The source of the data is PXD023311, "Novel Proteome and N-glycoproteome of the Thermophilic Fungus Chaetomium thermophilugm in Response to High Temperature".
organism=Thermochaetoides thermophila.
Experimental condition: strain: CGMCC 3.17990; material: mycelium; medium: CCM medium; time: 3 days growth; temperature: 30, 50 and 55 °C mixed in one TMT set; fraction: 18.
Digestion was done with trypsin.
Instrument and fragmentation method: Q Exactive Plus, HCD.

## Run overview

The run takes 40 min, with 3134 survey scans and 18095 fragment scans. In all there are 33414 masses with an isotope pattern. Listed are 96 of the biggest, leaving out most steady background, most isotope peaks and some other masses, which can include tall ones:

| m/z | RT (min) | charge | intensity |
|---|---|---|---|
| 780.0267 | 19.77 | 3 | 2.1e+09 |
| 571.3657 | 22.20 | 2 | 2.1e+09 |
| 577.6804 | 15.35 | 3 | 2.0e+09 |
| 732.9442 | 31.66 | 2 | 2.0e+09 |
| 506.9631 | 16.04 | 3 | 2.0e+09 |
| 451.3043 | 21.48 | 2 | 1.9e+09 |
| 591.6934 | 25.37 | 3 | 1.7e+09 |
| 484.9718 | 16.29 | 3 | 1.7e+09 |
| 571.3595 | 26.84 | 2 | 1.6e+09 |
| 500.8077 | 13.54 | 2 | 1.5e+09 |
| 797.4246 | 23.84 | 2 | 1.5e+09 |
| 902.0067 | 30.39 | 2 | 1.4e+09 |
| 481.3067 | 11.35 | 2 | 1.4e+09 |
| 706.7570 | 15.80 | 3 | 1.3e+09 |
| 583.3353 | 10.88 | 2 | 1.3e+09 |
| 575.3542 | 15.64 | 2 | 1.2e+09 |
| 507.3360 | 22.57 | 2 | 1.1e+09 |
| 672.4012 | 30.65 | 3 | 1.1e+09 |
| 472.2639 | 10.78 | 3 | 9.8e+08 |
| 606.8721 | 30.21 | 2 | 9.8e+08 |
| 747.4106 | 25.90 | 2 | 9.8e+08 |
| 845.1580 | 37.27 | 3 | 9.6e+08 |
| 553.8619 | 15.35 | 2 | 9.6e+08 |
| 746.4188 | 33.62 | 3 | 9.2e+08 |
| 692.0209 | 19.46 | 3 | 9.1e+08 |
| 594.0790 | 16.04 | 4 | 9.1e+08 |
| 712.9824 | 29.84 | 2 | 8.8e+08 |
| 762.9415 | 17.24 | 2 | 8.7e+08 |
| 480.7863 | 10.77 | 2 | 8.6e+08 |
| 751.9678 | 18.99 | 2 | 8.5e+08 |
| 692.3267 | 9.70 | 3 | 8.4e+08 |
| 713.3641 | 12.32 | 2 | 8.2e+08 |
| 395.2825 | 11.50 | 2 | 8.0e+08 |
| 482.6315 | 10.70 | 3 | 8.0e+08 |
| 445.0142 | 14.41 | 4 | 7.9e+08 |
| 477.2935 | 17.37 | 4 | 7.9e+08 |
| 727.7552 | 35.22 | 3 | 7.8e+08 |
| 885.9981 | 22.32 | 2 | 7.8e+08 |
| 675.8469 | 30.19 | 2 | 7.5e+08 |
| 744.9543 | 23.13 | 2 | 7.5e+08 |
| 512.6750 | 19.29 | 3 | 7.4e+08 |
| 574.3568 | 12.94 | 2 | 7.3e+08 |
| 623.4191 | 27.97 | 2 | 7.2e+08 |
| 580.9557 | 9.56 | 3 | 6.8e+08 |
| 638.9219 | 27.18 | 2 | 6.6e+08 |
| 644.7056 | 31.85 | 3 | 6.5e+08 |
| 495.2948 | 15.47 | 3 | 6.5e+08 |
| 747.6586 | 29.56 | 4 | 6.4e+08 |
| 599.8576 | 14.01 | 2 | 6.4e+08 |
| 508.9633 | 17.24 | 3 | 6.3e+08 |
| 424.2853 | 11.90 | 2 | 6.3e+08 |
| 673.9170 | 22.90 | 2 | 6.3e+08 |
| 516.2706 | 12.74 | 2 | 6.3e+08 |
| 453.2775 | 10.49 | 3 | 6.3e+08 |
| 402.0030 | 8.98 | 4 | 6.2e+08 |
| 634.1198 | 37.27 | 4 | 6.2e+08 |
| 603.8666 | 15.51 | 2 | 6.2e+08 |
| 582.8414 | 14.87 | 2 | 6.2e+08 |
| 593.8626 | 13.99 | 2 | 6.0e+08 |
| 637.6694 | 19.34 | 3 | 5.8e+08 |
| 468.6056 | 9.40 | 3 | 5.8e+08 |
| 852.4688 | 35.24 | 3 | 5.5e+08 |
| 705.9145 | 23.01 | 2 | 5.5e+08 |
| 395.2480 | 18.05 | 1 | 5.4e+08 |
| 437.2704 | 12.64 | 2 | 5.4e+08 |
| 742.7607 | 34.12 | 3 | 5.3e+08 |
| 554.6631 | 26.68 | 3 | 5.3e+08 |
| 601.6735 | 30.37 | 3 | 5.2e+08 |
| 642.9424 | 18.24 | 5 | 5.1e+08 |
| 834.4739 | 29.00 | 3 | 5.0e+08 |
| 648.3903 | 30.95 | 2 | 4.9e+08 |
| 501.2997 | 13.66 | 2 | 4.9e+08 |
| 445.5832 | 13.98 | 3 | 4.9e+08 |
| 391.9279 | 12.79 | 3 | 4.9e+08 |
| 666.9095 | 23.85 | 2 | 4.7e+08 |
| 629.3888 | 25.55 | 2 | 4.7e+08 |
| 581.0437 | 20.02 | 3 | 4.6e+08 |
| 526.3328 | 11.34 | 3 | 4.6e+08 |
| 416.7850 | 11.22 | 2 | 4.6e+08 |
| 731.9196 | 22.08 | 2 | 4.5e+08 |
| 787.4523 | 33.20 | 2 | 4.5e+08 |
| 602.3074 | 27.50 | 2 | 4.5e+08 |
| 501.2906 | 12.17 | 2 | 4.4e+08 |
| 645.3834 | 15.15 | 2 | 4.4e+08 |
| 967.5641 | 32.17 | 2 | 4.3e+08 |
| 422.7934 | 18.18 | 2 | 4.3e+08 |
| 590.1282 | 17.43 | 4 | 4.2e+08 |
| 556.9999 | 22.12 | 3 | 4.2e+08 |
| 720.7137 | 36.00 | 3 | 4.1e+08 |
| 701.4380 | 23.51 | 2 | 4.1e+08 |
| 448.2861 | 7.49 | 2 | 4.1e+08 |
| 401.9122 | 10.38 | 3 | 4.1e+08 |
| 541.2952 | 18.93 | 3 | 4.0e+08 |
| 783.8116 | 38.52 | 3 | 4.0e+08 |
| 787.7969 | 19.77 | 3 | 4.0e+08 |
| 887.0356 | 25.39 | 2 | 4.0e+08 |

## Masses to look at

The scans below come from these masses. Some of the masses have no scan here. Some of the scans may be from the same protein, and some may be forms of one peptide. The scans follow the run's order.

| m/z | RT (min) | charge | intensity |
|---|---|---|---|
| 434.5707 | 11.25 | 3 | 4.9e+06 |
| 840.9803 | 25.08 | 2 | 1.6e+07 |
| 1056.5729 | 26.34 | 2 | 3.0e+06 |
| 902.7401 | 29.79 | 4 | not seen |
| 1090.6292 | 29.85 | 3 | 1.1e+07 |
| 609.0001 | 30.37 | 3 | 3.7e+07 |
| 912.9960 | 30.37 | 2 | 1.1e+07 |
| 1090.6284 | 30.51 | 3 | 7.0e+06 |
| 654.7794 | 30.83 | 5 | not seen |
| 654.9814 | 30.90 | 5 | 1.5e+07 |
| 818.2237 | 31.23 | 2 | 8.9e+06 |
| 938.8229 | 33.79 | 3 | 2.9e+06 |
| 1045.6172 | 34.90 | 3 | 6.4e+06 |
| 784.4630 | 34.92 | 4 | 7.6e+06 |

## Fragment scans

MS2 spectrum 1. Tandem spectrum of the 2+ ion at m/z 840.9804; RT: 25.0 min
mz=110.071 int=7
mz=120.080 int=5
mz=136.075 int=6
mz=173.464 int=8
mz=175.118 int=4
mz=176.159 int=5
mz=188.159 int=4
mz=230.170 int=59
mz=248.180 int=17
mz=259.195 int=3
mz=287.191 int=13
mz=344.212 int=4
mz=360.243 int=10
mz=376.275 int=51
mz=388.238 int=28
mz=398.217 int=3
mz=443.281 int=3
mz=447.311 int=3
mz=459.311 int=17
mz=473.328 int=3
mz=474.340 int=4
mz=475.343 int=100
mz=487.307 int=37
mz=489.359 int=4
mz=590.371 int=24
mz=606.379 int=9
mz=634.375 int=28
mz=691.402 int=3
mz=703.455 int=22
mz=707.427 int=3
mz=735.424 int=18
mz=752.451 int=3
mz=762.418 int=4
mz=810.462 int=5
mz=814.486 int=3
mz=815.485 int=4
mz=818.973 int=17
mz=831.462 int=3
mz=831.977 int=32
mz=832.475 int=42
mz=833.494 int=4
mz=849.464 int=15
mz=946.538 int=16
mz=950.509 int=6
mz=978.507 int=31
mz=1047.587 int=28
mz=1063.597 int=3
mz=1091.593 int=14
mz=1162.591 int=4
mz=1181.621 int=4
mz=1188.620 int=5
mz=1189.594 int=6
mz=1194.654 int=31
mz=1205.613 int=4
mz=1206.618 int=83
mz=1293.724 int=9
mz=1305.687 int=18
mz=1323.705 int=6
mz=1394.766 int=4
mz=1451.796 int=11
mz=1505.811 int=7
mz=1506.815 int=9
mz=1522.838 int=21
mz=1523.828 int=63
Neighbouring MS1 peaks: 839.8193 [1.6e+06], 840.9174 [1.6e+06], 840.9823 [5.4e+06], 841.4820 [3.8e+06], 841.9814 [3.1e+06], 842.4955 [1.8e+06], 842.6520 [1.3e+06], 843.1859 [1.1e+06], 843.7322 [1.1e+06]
Best hit: (tmt)-GTVFTNELDVK(tmt)
Confidence: 99%
From: Mitochondrial heat shock protein 60-like protein (CTHT_0006080, G0RYB3, Chaetomium thermophilum)
Fragment ions:
376.275,y1
475.343,y2
590.371,y3
703.455,y4
946.538,y6
1047.587,y7
1194.654,y8
1293.724,y9
1394.766,y10
287.191,b1
388.238,b2
487.307,b3
634.375,b4
735.424,b5
849.464,b6
978.507,b7
1091.593,b8
1206.618,b9
1305.687,b10
814.486,y5-H2O
831.462,b6-H2O
1189.594,b9-NH3
259.195,a1
360.243,a2
459.311,a3
606.379,a4
707.427,a5
950.509,a7
1063.597,a8
831.977,prec-H2O++
120.080,imm. F
230.170,tag ion
832.475,prec-H2O++ isotope

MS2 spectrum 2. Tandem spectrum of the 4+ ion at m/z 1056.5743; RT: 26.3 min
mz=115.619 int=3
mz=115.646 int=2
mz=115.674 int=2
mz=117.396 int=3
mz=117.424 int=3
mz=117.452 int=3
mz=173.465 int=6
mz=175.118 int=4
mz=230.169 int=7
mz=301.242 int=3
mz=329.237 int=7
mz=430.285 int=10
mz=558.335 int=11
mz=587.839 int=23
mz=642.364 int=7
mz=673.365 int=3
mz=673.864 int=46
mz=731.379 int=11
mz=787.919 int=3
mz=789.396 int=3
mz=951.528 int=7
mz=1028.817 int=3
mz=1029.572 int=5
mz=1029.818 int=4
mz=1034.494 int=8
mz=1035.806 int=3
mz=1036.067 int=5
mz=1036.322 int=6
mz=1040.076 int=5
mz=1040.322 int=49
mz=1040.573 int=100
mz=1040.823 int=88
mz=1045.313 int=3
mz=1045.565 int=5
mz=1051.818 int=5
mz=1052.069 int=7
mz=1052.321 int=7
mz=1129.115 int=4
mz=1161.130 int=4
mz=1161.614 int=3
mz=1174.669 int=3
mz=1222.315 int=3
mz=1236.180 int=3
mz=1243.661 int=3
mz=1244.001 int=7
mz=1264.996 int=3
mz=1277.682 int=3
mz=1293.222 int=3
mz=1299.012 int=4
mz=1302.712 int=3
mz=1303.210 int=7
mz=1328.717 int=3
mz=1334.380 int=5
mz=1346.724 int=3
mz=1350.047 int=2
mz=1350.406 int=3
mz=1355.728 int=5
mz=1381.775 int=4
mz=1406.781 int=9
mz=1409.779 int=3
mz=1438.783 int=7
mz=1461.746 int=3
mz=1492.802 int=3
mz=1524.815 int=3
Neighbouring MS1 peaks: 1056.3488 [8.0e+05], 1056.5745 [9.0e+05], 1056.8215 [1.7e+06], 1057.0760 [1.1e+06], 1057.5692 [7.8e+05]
Best hit: (tmt)-VTPDM(ox)LGSTGSITITK(tmt)EDTIILN(deam)GDGSK(tmt)DAIAQR as its M+1 isotope
Confidence: 90%
From: Mitochondrial heat shock protein 60-like protein (CTHT_0006080, G0RYB3, Chaetomium thermophilum)
Fragment ions:
175.118,y1
558.335,y5
673.365,y6
1174.669,y9
587.839,y9++
1346.724,y11
673.864,y11++
1461.746,y12
731.379,y12++
787.919,y13++
951.528,y16++
1302.712,y20++
1409.779,y22++
1264.996,y32+++
329.237,b1
430.285,b2
642.364,b4
789.396,b5
1438.783,b23++
1524.815,b25++
1222.315,b29+++
1350.047,b33+++
1328.717,y11-H2O
301.242,a1
1040.322,prec-CH4SO++++
1051.818,prec-H2O++++
1052.069,prec-NH3++++
230.169,tag ion
1040.573,prec-CH4SO++++ isotope
1040.823,prec-CH4SO++++ 2nd isotope
1052.321,prec-NH3++++ isotope
1303.210,y20++ isotope

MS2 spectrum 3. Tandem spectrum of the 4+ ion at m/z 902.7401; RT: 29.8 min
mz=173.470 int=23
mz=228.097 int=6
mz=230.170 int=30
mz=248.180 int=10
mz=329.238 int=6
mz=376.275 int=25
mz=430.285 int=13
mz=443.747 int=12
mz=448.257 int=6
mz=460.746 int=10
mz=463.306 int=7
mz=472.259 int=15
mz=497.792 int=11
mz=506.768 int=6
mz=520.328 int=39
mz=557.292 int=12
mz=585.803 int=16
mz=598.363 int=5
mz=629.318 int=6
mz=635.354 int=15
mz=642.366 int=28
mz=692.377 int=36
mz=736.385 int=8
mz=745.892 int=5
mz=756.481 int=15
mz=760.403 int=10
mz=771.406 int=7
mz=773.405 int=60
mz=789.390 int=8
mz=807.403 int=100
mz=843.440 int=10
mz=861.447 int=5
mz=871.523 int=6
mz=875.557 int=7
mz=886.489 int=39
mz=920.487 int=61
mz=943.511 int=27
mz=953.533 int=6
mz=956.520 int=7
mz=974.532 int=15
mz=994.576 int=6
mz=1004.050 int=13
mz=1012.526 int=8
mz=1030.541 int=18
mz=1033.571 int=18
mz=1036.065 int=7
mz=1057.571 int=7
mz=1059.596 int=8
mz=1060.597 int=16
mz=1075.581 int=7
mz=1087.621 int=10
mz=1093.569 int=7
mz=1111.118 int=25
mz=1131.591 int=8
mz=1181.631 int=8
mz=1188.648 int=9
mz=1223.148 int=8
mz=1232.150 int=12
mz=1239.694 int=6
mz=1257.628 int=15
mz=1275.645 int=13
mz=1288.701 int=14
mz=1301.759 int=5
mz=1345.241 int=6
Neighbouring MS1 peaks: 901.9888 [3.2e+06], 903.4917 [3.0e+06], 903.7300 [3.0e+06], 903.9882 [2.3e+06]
Best hit: no confident match

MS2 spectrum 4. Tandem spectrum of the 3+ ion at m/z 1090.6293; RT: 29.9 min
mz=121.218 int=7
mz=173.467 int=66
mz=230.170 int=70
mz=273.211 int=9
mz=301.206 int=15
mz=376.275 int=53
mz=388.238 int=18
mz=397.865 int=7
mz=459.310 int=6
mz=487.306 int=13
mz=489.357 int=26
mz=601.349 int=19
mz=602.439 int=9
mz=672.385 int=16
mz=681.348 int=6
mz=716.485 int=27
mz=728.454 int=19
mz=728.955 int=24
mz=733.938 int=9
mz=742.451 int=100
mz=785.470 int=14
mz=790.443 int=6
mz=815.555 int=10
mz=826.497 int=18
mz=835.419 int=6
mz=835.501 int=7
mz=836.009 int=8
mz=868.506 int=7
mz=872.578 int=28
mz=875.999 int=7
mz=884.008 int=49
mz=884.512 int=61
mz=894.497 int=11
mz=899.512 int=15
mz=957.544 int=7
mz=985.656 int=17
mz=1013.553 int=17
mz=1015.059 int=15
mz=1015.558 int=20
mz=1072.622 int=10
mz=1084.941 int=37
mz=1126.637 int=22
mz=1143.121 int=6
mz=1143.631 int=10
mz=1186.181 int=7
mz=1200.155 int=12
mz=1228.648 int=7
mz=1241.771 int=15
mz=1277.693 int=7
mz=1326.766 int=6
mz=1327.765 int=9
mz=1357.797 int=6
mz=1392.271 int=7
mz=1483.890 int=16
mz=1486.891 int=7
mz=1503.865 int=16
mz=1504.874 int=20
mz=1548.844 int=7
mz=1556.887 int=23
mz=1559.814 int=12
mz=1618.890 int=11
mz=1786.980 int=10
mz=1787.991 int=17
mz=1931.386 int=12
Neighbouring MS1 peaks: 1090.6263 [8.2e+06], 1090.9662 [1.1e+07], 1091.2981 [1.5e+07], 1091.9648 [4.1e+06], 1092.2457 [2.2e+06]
Best hit: (tmt)-ASVNALNNLK(tmt)PAN(deam)FDQQLGVNIIK(tmt)
Confidence: 99%
From: Mitochondrial heat shock protein 60-like protein (CTHT_0006080, G0RYB3, Chaetomium thermophilum)
Fragment ions:
376.275,y1
489.357,y2
602.439,y3
716.485,y4
815.555,y5
872.578,y6
985.656,y7
1241.771,y9
1503.865,y11
1618.890,y12
1786.980,y14
1072.622,y15++
1186.181,y17++
301.206,b1
388.238,b2
487.306,b3
601.349,b4
672.385,b5
785.470,b6
899.512,b7
1013.553,b8
1126.637,b9
1483.890,b10
742.451,b10++
826.497,b12++
884.008,b13++
957.544,b14++
1015.059,b15++
1143.121,b17++
1277.693,b20++
1326.766,y20-NH3++
733.938,b10-NH3++
273.211,a1
459.310,a3
1084.941,prec-NH3+++
230.170,tag ion
884.512,b13++ isotope
1015.558,b15++ isotope
1143.631,b17++ isotope
1504.874,y11 isotope
1787.991,y14 isotope

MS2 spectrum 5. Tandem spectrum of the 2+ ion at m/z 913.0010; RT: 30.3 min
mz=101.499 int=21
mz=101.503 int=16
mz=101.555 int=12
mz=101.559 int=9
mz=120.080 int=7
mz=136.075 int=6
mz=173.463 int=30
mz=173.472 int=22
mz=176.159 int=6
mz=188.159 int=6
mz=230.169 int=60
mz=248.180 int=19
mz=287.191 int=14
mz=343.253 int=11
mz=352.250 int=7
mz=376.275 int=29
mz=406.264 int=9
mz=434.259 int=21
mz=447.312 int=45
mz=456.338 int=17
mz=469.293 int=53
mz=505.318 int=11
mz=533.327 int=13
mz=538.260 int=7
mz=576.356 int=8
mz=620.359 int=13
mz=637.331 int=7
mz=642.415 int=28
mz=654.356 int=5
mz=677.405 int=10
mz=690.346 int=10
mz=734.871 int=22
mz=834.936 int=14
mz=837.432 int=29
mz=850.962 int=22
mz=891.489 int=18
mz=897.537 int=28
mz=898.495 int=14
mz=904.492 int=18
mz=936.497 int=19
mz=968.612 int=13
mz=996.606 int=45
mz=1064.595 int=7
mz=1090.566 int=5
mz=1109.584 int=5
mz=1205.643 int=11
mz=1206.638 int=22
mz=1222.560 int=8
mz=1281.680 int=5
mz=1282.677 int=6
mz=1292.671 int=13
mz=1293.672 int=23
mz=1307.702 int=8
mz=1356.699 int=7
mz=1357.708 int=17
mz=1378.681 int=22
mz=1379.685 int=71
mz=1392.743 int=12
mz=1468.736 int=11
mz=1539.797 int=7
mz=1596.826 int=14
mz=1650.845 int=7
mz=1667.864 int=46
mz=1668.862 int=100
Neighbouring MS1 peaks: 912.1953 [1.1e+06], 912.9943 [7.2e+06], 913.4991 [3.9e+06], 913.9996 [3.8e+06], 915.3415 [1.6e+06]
Best hit: (tmt)-GFVSPYFITDAK(tmt) and a sodium ion in place of a proton (+21.982 Da), position not fixed by the fragments
Confidence: 90%
From: Mitochondrial heat shock protein 60-like protein (CTHT_0006080, G0RYB3, Chaetomium thermophilum)
Fragment ions:
376.275,y1
447.312,y2
1205.643,y8
1292.671,y9
287.191,b1
434.259,b2
533.327,b3
620.359,b4
1378.681,b10
1090.566,y7-H2O
406.264,a2
120.080,imm. F
136.075,imm. Y
230.169,tag ion

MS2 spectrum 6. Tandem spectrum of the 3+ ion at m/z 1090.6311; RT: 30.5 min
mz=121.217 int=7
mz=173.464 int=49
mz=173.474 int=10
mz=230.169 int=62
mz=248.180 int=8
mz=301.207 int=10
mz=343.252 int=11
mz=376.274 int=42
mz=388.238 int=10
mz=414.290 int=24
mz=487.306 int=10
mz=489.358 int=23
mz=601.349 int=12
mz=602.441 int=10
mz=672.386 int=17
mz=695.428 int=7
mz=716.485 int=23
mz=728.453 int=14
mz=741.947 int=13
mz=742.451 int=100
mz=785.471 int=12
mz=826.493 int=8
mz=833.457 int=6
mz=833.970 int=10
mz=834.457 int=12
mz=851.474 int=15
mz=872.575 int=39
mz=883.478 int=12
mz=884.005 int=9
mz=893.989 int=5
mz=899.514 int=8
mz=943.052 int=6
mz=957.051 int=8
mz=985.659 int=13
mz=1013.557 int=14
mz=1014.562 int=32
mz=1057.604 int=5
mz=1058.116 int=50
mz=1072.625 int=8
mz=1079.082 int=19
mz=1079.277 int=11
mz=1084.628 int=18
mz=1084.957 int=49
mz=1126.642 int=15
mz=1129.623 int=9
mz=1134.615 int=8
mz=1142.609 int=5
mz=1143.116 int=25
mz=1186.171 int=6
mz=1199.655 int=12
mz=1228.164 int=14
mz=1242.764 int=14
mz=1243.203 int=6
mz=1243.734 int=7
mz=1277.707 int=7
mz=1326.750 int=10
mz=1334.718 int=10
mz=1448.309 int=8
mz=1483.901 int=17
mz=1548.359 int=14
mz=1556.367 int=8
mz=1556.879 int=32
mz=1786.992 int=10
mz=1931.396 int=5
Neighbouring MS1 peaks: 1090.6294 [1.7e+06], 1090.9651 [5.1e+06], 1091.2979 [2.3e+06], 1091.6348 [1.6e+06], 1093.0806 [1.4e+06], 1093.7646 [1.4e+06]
Same precursor as scan 4. A modification may sit on another residue here, which would move the fragments between the two sites. The peaks in common include scan 4's y1, y2, y3, y4, y6, y7, y14 and y15++.
Best hit: (tmt)-ASVNALNNLK(tmt)PANFDQ(deam)QLGVNIIK(tmt)
Confidence: 90%
Alternatives: (tmt)-ASVNALNNLK(tmt)PANFDQQ(deam)LGVNIIK(tmt), 10%
The doubt is over which residue is modified.
From: Mitochondrial heat shock protein 60-like protein (CTHT_0006080, G0RYB3, Chaetomium thermophilum)
Fragment ions under the best match:
376.274,y1
489.358,y2
602.441,y3
716.485,y4
872.575,y6
985.659,y7
1242.764,y9
1786.992,y14
893.989,y14++
1072.625,y15++
1243.203,y18++
301.207,b1
388.238,b2
487.306,b3
601.349,b4
672.386,b5
785.471,b6
899.514,b7
1013.557,b8
1126.642,b9
1483.901,b10
742.451,b10++
826.493,b12++
957.051,b14++
1014.562,b15++
1079.082,b16++
1143.116,b17++
1199.655,b18++
1228.164,b19++
1277.707,b20++
1334.718,b21++
1326.750,y20-NH3++
1134.615,b17-NH3++
1084.628,prec-H2O+++
1084.957,prec-NH3+++
230.169,tag ion

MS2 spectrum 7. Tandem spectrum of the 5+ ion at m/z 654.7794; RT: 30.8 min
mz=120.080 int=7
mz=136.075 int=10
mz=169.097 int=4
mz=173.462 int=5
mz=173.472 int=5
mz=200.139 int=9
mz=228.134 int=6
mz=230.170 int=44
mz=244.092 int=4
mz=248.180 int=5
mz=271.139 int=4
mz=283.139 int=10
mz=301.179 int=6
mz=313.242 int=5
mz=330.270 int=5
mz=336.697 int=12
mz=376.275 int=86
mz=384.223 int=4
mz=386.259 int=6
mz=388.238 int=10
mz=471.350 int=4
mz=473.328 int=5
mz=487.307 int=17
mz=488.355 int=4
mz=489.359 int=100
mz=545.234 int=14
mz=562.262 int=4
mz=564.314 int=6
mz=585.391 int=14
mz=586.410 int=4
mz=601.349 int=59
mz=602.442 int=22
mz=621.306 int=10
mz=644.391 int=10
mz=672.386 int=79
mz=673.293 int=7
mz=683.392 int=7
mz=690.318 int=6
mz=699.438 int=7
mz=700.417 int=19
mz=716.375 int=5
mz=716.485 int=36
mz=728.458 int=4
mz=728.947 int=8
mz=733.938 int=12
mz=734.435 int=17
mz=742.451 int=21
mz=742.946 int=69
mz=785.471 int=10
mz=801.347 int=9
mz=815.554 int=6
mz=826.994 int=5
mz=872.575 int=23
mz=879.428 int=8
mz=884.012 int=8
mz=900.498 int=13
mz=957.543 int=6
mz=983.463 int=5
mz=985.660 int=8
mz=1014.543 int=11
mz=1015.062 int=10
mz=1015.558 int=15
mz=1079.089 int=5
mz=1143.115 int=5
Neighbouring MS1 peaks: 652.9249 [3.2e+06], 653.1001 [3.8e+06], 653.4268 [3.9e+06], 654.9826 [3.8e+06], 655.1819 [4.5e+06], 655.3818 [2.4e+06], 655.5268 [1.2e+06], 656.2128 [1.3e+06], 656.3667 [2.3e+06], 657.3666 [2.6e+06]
The same neutral mass as scan 4, at another charge. A modification may sit on another residue here, which would move the fragments between the two sites. Shared peaks include that scan's b17++, y1, y2, y3, y4, y5, y6 and y7.
Best hit: (tmt)-ASVNALN(deam)NLK(tmt)PANFDQQLGVNIIK(tmt)
Confidence: 98%
From: Mitochondrial heat shock protein 60-like protein (CTHT_0006080, G0RYB3, Chaetomium thermophilum)
Fragment ions:
376.275,y1
489.359,y2
602.442,y3
716.485,y4
815.554,y5
872.575,y6
985.660,y7
388.238,b2
487.307,b3
601.349,b4
672.386,b5
785.471,b6
900.498,b7
1014.543,b8
742.946,b10++
826.994,b12++
884.012,b13++
957.543,b14++
1015.062,b15++
1079.089,b16++
1143.115,b17++
471.350,y2-H2O
733.938,b10-H2O++
734.435,b10-NH3++
644.391,a5
169.097,internal PA
200.139,internal NL-CO
228.134,internal NL
244.092,internal DQ
271.139,internal GVN
283.139,internal PAN
384.223,internal LGVN
545.234,internal PANFD
585.391,internal NLK(tmt)
673.293,internal PANFDQ
700.417,internal N(deam)NLK(tmt)
120.080,imm. F
230.170,tag ion
1015.558,b15++ isotope

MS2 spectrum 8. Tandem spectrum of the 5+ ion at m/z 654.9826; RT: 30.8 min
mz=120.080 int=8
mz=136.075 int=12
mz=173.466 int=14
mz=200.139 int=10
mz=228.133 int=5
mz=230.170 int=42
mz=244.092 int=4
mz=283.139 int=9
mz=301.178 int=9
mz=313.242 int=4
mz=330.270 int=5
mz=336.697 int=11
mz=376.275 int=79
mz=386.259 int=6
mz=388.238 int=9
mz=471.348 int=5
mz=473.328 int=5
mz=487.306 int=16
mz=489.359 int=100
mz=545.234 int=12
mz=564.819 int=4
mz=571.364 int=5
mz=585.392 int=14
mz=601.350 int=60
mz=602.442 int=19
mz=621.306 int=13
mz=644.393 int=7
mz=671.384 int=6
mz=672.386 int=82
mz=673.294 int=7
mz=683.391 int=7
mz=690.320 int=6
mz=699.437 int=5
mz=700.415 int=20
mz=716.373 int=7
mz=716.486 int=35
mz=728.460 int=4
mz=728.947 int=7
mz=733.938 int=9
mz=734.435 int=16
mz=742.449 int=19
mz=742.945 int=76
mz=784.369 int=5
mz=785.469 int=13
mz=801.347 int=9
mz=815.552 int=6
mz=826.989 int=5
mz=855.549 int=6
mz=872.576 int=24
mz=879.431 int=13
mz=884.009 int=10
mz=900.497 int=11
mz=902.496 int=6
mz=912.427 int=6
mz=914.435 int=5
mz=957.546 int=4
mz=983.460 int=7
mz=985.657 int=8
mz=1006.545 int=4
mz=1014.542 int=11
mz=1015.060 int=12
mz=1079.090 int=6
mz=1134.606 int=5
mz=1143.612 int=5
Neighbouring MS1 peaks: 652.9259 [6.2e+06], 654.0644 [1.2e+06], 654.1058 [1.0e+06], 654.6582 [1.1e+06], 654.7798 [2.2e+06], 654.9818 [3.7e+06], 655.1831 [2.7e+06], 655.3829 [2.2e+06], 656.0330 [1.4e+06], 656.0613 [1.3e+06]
Best hit: (tmt)-ASVNALN(deam)NLK(tmt)PANFDQQLGVNIIK(tmt) as its M+1 isotope
Confidence: 80%
Alternatives: (tmt)-ASVNALNN(deam)LK(tmt)PANFDQQLGVNIIK(tmt) as its M+1 isotope, 5%
From: Mitochondrial heat shock protein 60-like protein (CTHT_0006080, G0RYB3, Chaetomium thermophilum)
Fragment ions under the best match:
376.275,y1
489.359,y2
602.442,y3
716.486,y4
815.552,y5
872.576,y6
985.657,y7
388.238,b2
487.306,b3
601.350,b4
672.386,b5
785.469,b6
900.497,b7
1014.542,b8
742.945,b10++
826.989,b12++
884.009,b13++
957.546,b14++
1015.060,b15++
1079.090,b16++
471.348,y2-H2O
855.549,y6-NH3
733.938,b10-H2O++
734.435,b10-NH3++
1006.545,b15-NH3++
1134.606,b17-NH3++
644.393,a5
200.139,internal NL-CO
228.133,internal NL
244.092,internal DQ
283.139,internal PAN
545.234,internal PANFD
585.392,internal NLK(tmt)
673.294,internal PANFDQ
700.415,internal N(deam)NLK(tmt)
120.080,imm. F
230.170,tag ion

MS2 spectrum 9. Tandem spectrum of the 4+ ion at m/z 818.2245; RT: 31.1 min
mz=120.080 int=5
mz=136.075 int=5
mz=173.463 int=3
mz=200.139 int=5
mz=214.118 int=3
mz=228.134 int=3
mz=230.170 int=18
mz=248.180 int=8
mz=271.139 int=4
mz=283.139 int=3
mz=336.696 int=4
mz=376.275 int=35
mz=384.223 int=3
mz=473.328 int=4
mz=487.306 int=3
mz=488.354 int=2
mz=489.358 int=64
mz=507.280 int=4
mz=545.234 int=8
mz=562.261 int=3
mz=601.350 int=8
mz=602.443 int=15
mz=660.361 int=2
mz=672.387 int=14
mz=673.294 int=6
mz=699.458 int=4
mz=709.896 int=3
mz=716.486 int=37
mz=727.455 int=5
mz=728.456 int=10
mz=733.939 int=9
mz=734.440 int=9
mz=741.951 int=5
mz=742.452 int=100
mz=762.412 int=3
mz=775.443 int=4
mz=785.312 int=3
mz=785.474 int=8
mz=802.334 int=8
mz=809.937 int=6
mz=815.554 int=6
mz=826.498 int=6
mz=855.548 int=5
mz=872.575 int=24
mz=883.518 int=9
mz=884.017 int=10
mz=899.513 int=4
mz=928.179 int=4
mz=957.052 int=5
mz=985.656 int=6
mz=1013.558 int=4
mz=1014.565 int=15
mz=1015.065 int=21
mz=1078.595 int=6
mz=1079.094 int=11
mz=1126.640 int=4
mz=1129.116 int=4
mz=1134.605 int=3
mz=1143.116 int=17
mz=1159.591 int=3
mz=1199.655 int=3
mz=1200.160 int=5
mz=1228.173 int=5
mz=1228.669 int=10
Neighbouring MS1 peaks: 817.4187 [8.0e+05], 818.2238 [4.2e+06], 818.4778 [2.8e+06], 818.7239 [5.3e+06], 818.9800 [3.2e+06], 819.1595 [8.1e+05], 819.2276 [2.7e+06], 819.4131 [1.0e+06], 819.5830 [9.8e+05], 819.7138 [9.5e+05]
The same neutral mass as scan 6, in a different charge state. A modification may sit on another residue here, which would move the fragments between the two sites. Recurring here: that scan's b18++, b19++, y1, y2, y3, y4, y6 and y7.
Best hit: (tmt)-ASVNALNNLK(tmt)PANFDQQ(deam)LGVNIIK(tmt)
Confidence: 65%
Alternatives: (tmt)-ASVNALNNLK(tmt)PANFDQ(deam)QLGVNIIK(tmt), 30%
The doubt is over which residue is modified.
From: Mitochondrial heat shock protein 60-like protein (CTHT_0006080, G0RYB3, Chaetomium thermophilum)
Fragment ions under the best match:
376.275,y1
489.358,y2
602.443,y3
716.486,y4
815.554,y5
872.575,y6
985.656,y7
487.306,b3
601.350,b4
672.387,b5
785.474,b6
899.513,b7
1013.558,b8
1126.640,b9
742.452,b10++
826.498,b12++
883.518,b13++
957.052,b14++
1014.565,b15++
1078.595,b16++
1143.116,b17++
1199.655,b18++
1228.173,b19++
699.458,y4-NH3
855.548,y6-NH3
733.939,b10-NH3++
1134.605,b17-NH3++
200.139,internal LN-CO
214.118,internal VN
228.134,internal LN
271.139,internal GVN
283.139,internal PAN
384.223,internal LGVN
545.234,internal PANFD
673.294,internal PANFDQ
120.080,imm. F
230.170,tag ion
734.440,b10-NH3++ isotope
884.017,b13++ isotope
1015.065,b15++ isotope
1079.094,b16++ isotope
1200.160,b18++ isotope
1228.669,b19++ isotope

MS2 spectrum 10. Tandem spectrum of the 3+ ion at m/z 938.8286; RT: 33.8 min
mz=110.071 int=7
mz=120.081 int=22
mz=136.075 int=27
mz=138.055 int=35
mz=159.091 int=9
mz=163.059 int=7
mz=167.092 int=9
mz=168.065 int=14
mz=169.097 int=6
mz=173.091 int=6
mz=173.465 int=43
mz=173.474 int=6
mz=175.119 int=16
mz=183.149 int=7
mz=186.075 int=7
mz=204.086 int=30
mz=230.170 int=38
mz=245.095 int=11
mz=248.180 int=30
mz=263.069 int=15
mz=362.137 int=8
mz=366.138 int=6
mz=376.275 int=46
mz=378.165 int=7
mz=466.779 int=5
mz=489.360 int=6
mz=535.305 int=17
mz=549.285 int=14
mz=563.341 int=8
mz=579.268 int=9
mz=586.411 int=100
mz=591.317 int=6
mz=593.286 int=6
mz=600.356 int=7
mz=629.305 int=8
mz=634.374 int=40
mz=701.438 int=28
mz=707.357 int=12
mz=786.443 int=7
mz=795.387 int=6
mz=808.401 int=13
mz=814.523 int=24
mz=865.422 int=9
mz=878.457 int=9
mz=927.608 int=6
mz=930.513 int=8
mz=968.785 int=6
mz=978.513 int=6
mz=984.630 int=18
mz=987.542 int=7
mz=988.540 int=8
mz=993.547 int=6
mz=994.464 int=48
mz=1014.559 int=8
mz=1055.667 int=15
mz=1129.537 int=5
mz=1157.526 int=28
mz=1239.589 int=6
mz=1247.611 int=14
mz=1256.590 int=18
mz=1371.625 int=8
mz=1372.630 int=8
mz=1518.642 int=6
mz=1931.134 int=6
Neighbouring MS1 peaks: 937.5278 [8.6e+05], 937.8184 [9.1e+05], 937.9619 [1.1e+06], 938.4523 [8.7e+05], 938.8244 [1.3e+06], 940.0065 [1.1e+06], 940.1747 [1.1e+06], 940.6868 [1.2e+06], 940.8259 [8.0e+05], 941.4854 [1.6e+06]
Best hit: (tmt)-GFN(deam)SATGEYVDM(ox)IQAGILDPLK(tmt)
Confidence: 95%
From: Mitochondrial heat shock protein 60-like protein (CTHT_0006080, G0RYB3, Chaetomium thermophilum)
Fragment ions:
376.275,y1
489.360,y2
586.411,y3
701.438,y4
814.523,y5
927.608,y6
984.630,y7
1055.667,y8
549.285,b3
707.357,b5
808.401,b6
865.422,b7
994.464,b8
1157.526,b9
1256.590,b10
1371.625,b11
1518.642,b12
1129.537,a9
173.091,internal AT
263.069,internal DM(ox)
362.137,internal VDM(ox)
378.165,internal YVD
120.081,imm. F
136.075,imm. Y
230.170,tag ion
1372.630,b11 isotope

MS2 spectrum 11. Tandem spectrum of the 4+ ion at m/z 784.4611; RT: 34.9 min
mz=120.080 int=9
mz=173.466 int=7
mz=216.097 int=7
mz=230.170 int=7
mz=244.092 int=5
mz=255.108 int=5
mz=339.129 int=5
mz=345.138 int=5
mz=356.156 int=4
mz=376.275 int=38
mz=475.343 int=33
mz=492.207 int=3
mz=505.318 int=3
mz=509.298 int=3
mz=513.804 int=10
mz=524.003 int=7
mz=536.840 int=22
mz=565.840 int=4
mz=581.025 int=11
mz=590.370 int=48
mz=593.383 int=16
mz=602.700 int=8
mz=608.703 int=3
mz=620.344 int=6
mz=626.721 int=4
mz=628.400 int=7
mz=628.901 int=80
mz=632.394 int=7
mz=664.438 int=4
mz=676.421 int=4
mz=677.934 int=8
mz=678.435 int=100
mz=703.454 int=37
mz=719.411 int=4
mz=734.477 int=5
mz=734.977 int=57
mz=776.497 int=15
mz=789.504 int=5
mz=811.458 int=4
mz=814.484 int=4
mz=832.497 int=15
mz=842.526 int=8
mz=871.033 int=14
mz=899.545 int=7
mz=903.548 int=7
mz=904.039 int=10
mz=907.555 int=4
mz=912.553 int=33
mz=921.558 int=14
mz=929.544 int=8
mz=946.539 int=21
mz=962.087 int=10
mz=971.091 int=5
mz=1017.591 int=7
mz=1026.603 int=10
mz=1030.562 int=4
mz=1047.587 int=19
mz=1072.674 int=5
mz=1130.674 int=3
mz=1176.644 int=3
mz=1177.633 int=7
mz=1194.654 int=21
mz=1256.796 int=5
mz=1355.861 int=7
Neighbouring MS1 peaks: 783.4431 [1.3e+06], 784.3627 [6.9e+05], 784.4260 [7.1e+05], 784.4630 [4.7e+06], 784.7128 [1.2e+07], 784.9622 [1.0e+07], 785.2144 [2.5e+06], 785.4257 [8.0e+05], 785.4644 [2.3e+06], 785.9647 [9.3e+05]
Compared with scan 1, the neutral mass is about 1453.87 Da heavier. The peaks in common include scan 1's y1, y2, y3, y4, y6, y7 and y8.
Best hit: (tmt)-K(tmt)SILGDIAVLTNGTVFTNELDVK(tmt)
Confidence: 99%
From: Mitochondrial heat shock protein 60-like protein (CTHT_0006080, G0RYB3, Chaetomium thermophilum)
Fragment ions:
376.275,y1
475.343,y2
590.370,y3
703.454,y4
832.497,y5
946.539,y6
1047.587,y7
1194.654,y8
1072.674,b6
536.840,b6++
593.383,b7++
1256.796,b8
628.901,b8++
1355.861,b9
678.435,b9++
734.977,b10++
842.526,b12++
871.033,b13++
921.558,b14++
971.091,b15++
814.484,y5-H2O
1030.562,y7-NH3
1176.644,y8-H2O
1177.633,y8-NH3
776.497,b11-H2O++
912.553,b14-H2O++
962.087,b15-H2O++
216.097,internal TN
244.092,internal NE
345.138,internal TNE
492.207,internal FTNE
120.080,imm. F
230.170,tag ion

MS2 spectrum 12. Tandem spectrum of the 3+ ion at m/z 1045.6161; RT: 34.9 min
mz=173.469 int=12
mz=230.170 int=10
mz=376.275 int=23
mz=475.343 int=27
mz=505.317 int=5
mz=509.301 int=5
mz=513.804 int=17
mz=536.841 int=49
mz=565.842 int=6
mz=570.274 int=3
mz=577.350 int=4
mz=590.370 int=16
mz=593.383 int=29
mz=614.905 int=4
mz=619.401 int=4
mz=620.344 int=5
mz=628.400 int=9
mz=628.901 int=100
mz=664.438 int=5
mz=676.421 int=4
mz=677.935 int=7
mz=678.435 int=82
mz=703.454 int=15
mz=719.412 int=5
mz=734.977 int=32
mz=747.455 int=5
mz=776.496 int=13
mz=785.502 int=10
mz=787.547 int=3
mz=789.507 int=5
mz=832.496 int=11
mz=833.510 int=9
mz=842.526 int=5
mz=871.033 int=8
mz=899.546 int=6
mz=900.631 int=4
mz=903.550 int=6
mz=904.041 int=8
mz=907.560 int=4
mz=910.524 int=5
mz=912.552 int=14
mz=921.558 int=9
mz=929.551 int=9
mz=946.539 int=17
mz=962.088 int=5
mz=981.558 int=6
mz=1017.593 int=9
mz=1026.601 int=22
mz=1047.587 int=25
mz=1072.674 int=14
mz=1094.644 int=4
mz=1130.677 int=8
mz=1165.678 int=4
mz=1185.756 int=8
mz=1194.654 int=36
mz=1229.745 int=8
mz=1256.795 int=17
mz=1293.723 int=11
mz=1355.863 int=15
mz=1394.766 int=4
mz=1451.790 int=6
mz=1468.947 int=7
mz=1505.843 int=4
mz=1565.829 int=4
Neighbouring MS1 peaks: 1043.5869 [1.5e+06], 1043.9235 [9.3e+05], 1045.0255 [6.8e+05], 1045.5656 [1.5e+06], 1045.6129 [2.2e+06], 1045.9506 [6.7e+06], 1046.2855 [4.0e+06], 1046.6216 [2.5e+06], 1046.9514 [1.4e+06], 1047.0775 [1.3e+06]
The same neutral mass as scan 11, in a different charge state and at about the same time. Recurring here: scan 11's y1, y2, y3, y4, y5, y6, y7 and y8.
Best hit: (tmt)-K(tmt)SILGDIAVLTNGTVFTNELDVK(tmt)
Confidence: 99%
From: Mitochondrial heat shock protein 60-like protein (CTHT_0006080, G0RYB3, Chaetomium thermophilum)
Fragment ions:
376.275,y1
475.343,y2
590.370,y3
703.454,y4
832.496,y5
946.539,y6
1047.587,y7
1194.654,y8
1293.723,y9
1394.766,y10
1451.790,y11
1565.829,y12
787.547,b3
900.631,b4
1072.674,b6
536.841,b6++
1185.756,b7
593.383,b7++
1256.795,b8
628.901,b8++
1355.863,b9
678.435,b9++
1468.947,b10
734.977,b10++
785.502,b11++
842.526,b12++
871.033,b13++
921.558,b14++
776.496,b11-H2O++
833.510,b12-H2O++
912.552,b14-H2O++
962.088,b15-H2O++
230.170,tag ion

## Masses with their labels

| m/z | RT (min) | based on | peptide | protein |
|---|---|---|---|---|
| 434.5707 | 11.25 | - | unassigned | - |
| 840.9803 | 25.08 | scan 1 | (tmt)-GTVFTNELDVK(tmt) | Mitochondrial heat shock protein 60-like protein (G0RYB3) |
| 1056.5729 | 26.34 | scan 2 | (tmt)-VTPDM(ox)LGSTGSITITK(tmt)EDTIILN(deam)GDGSK(tmt)DAIAQR as its M+1 isotope | Mitochondrial heat shock protein 60-like protein (G0RYB3) |
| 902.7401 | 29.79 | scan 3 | unassigned | - |
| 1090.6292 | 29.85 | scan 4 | (tmt)-ASVNALNNLK(tmt)PAN(deam)FDQQLGVNIIK(tmt) | Mitochondrial heat shock protein 60-like protein (G0RYB3) |
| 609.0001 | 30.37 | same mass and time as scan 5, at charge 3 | (tmt)-GFVSPYFITDAK(tmt) and a sodium ion in place of a proton (+21.982 Da), position not fixed by the fragments | Mitochondrial heat shock protein 60-like protein (G0RYB3) |
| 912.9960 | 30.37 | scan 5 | (tmt)-GFVSPYFITDAK(tmt) and a sodium ion in place of a proton (+21.982 Da), position not fixed by the fragments | Mitochondrial heat shock protein 60-like protein (G0RYB3) |
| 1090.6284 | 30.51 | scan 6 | (tmt)-ASVNALNNLK(tmt)PANFDQ(deam)QLGVNIIK(tmt) (site uncertain) | Mitochondrial heat shock protein 60-like protein (G0RYB3) |
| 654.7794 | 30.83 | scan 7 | (tmt)-ASVNALN(deam)NLK(tmt)PANFDQQLGVNIIK(tmt) | Mitochondrial heat shock protein 60-like protein (G0RYB3) |
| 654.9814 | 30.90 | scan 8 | (tmt)-ASVNALN(deam)NLK(tmt)PANFDQQLGVNIIK(tmt) as its M+1 isotope (uncertain) | Mitochondrial heat shock protein 60-like protein (G0RYB3) |
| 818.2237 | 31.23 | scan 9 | (tmt)-ASVNALNNLK(tmt)PANFDQQ(deam)LGVNIIK(tmt) (site uncertain) | Mitochondrial heat shock protein 60-like protein (G0RYB3) |
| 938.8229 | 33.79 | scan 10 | (tmt)-GFN(deam)SATGEYVDM(ox)IQAGILDPLK(tmt) | Mitochondrial heat shock protein 60-like protein (G0RYB3) |
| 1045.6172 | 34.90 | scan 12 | (tmt)-K(tmt)SILGDIAVLTNGTVFTNELDVK(tmt) | Mitochondrial heat shock protein 60-like protein (G0RYB3) |
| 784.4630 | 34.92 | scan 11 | (tmt)-K(tmt)SILGDIAVLTNGTVFTNELDVK(tmt) | Mitochondrial heat shock protein 60-like protein (G0RYB3) |

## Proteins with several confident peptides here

- Scans 1, 2, 4, 5, 6, 7, 8, 9, 10, 11 and 12: 6 peptides of Mitochondrial heat shock protein 60-like protein (CTHT_0006080, G0RYB3, Chaetomium thermophilum). These scans cover residues 224-235, 312-334, 338-371, 449-472 and 508-529 of its 575 residues.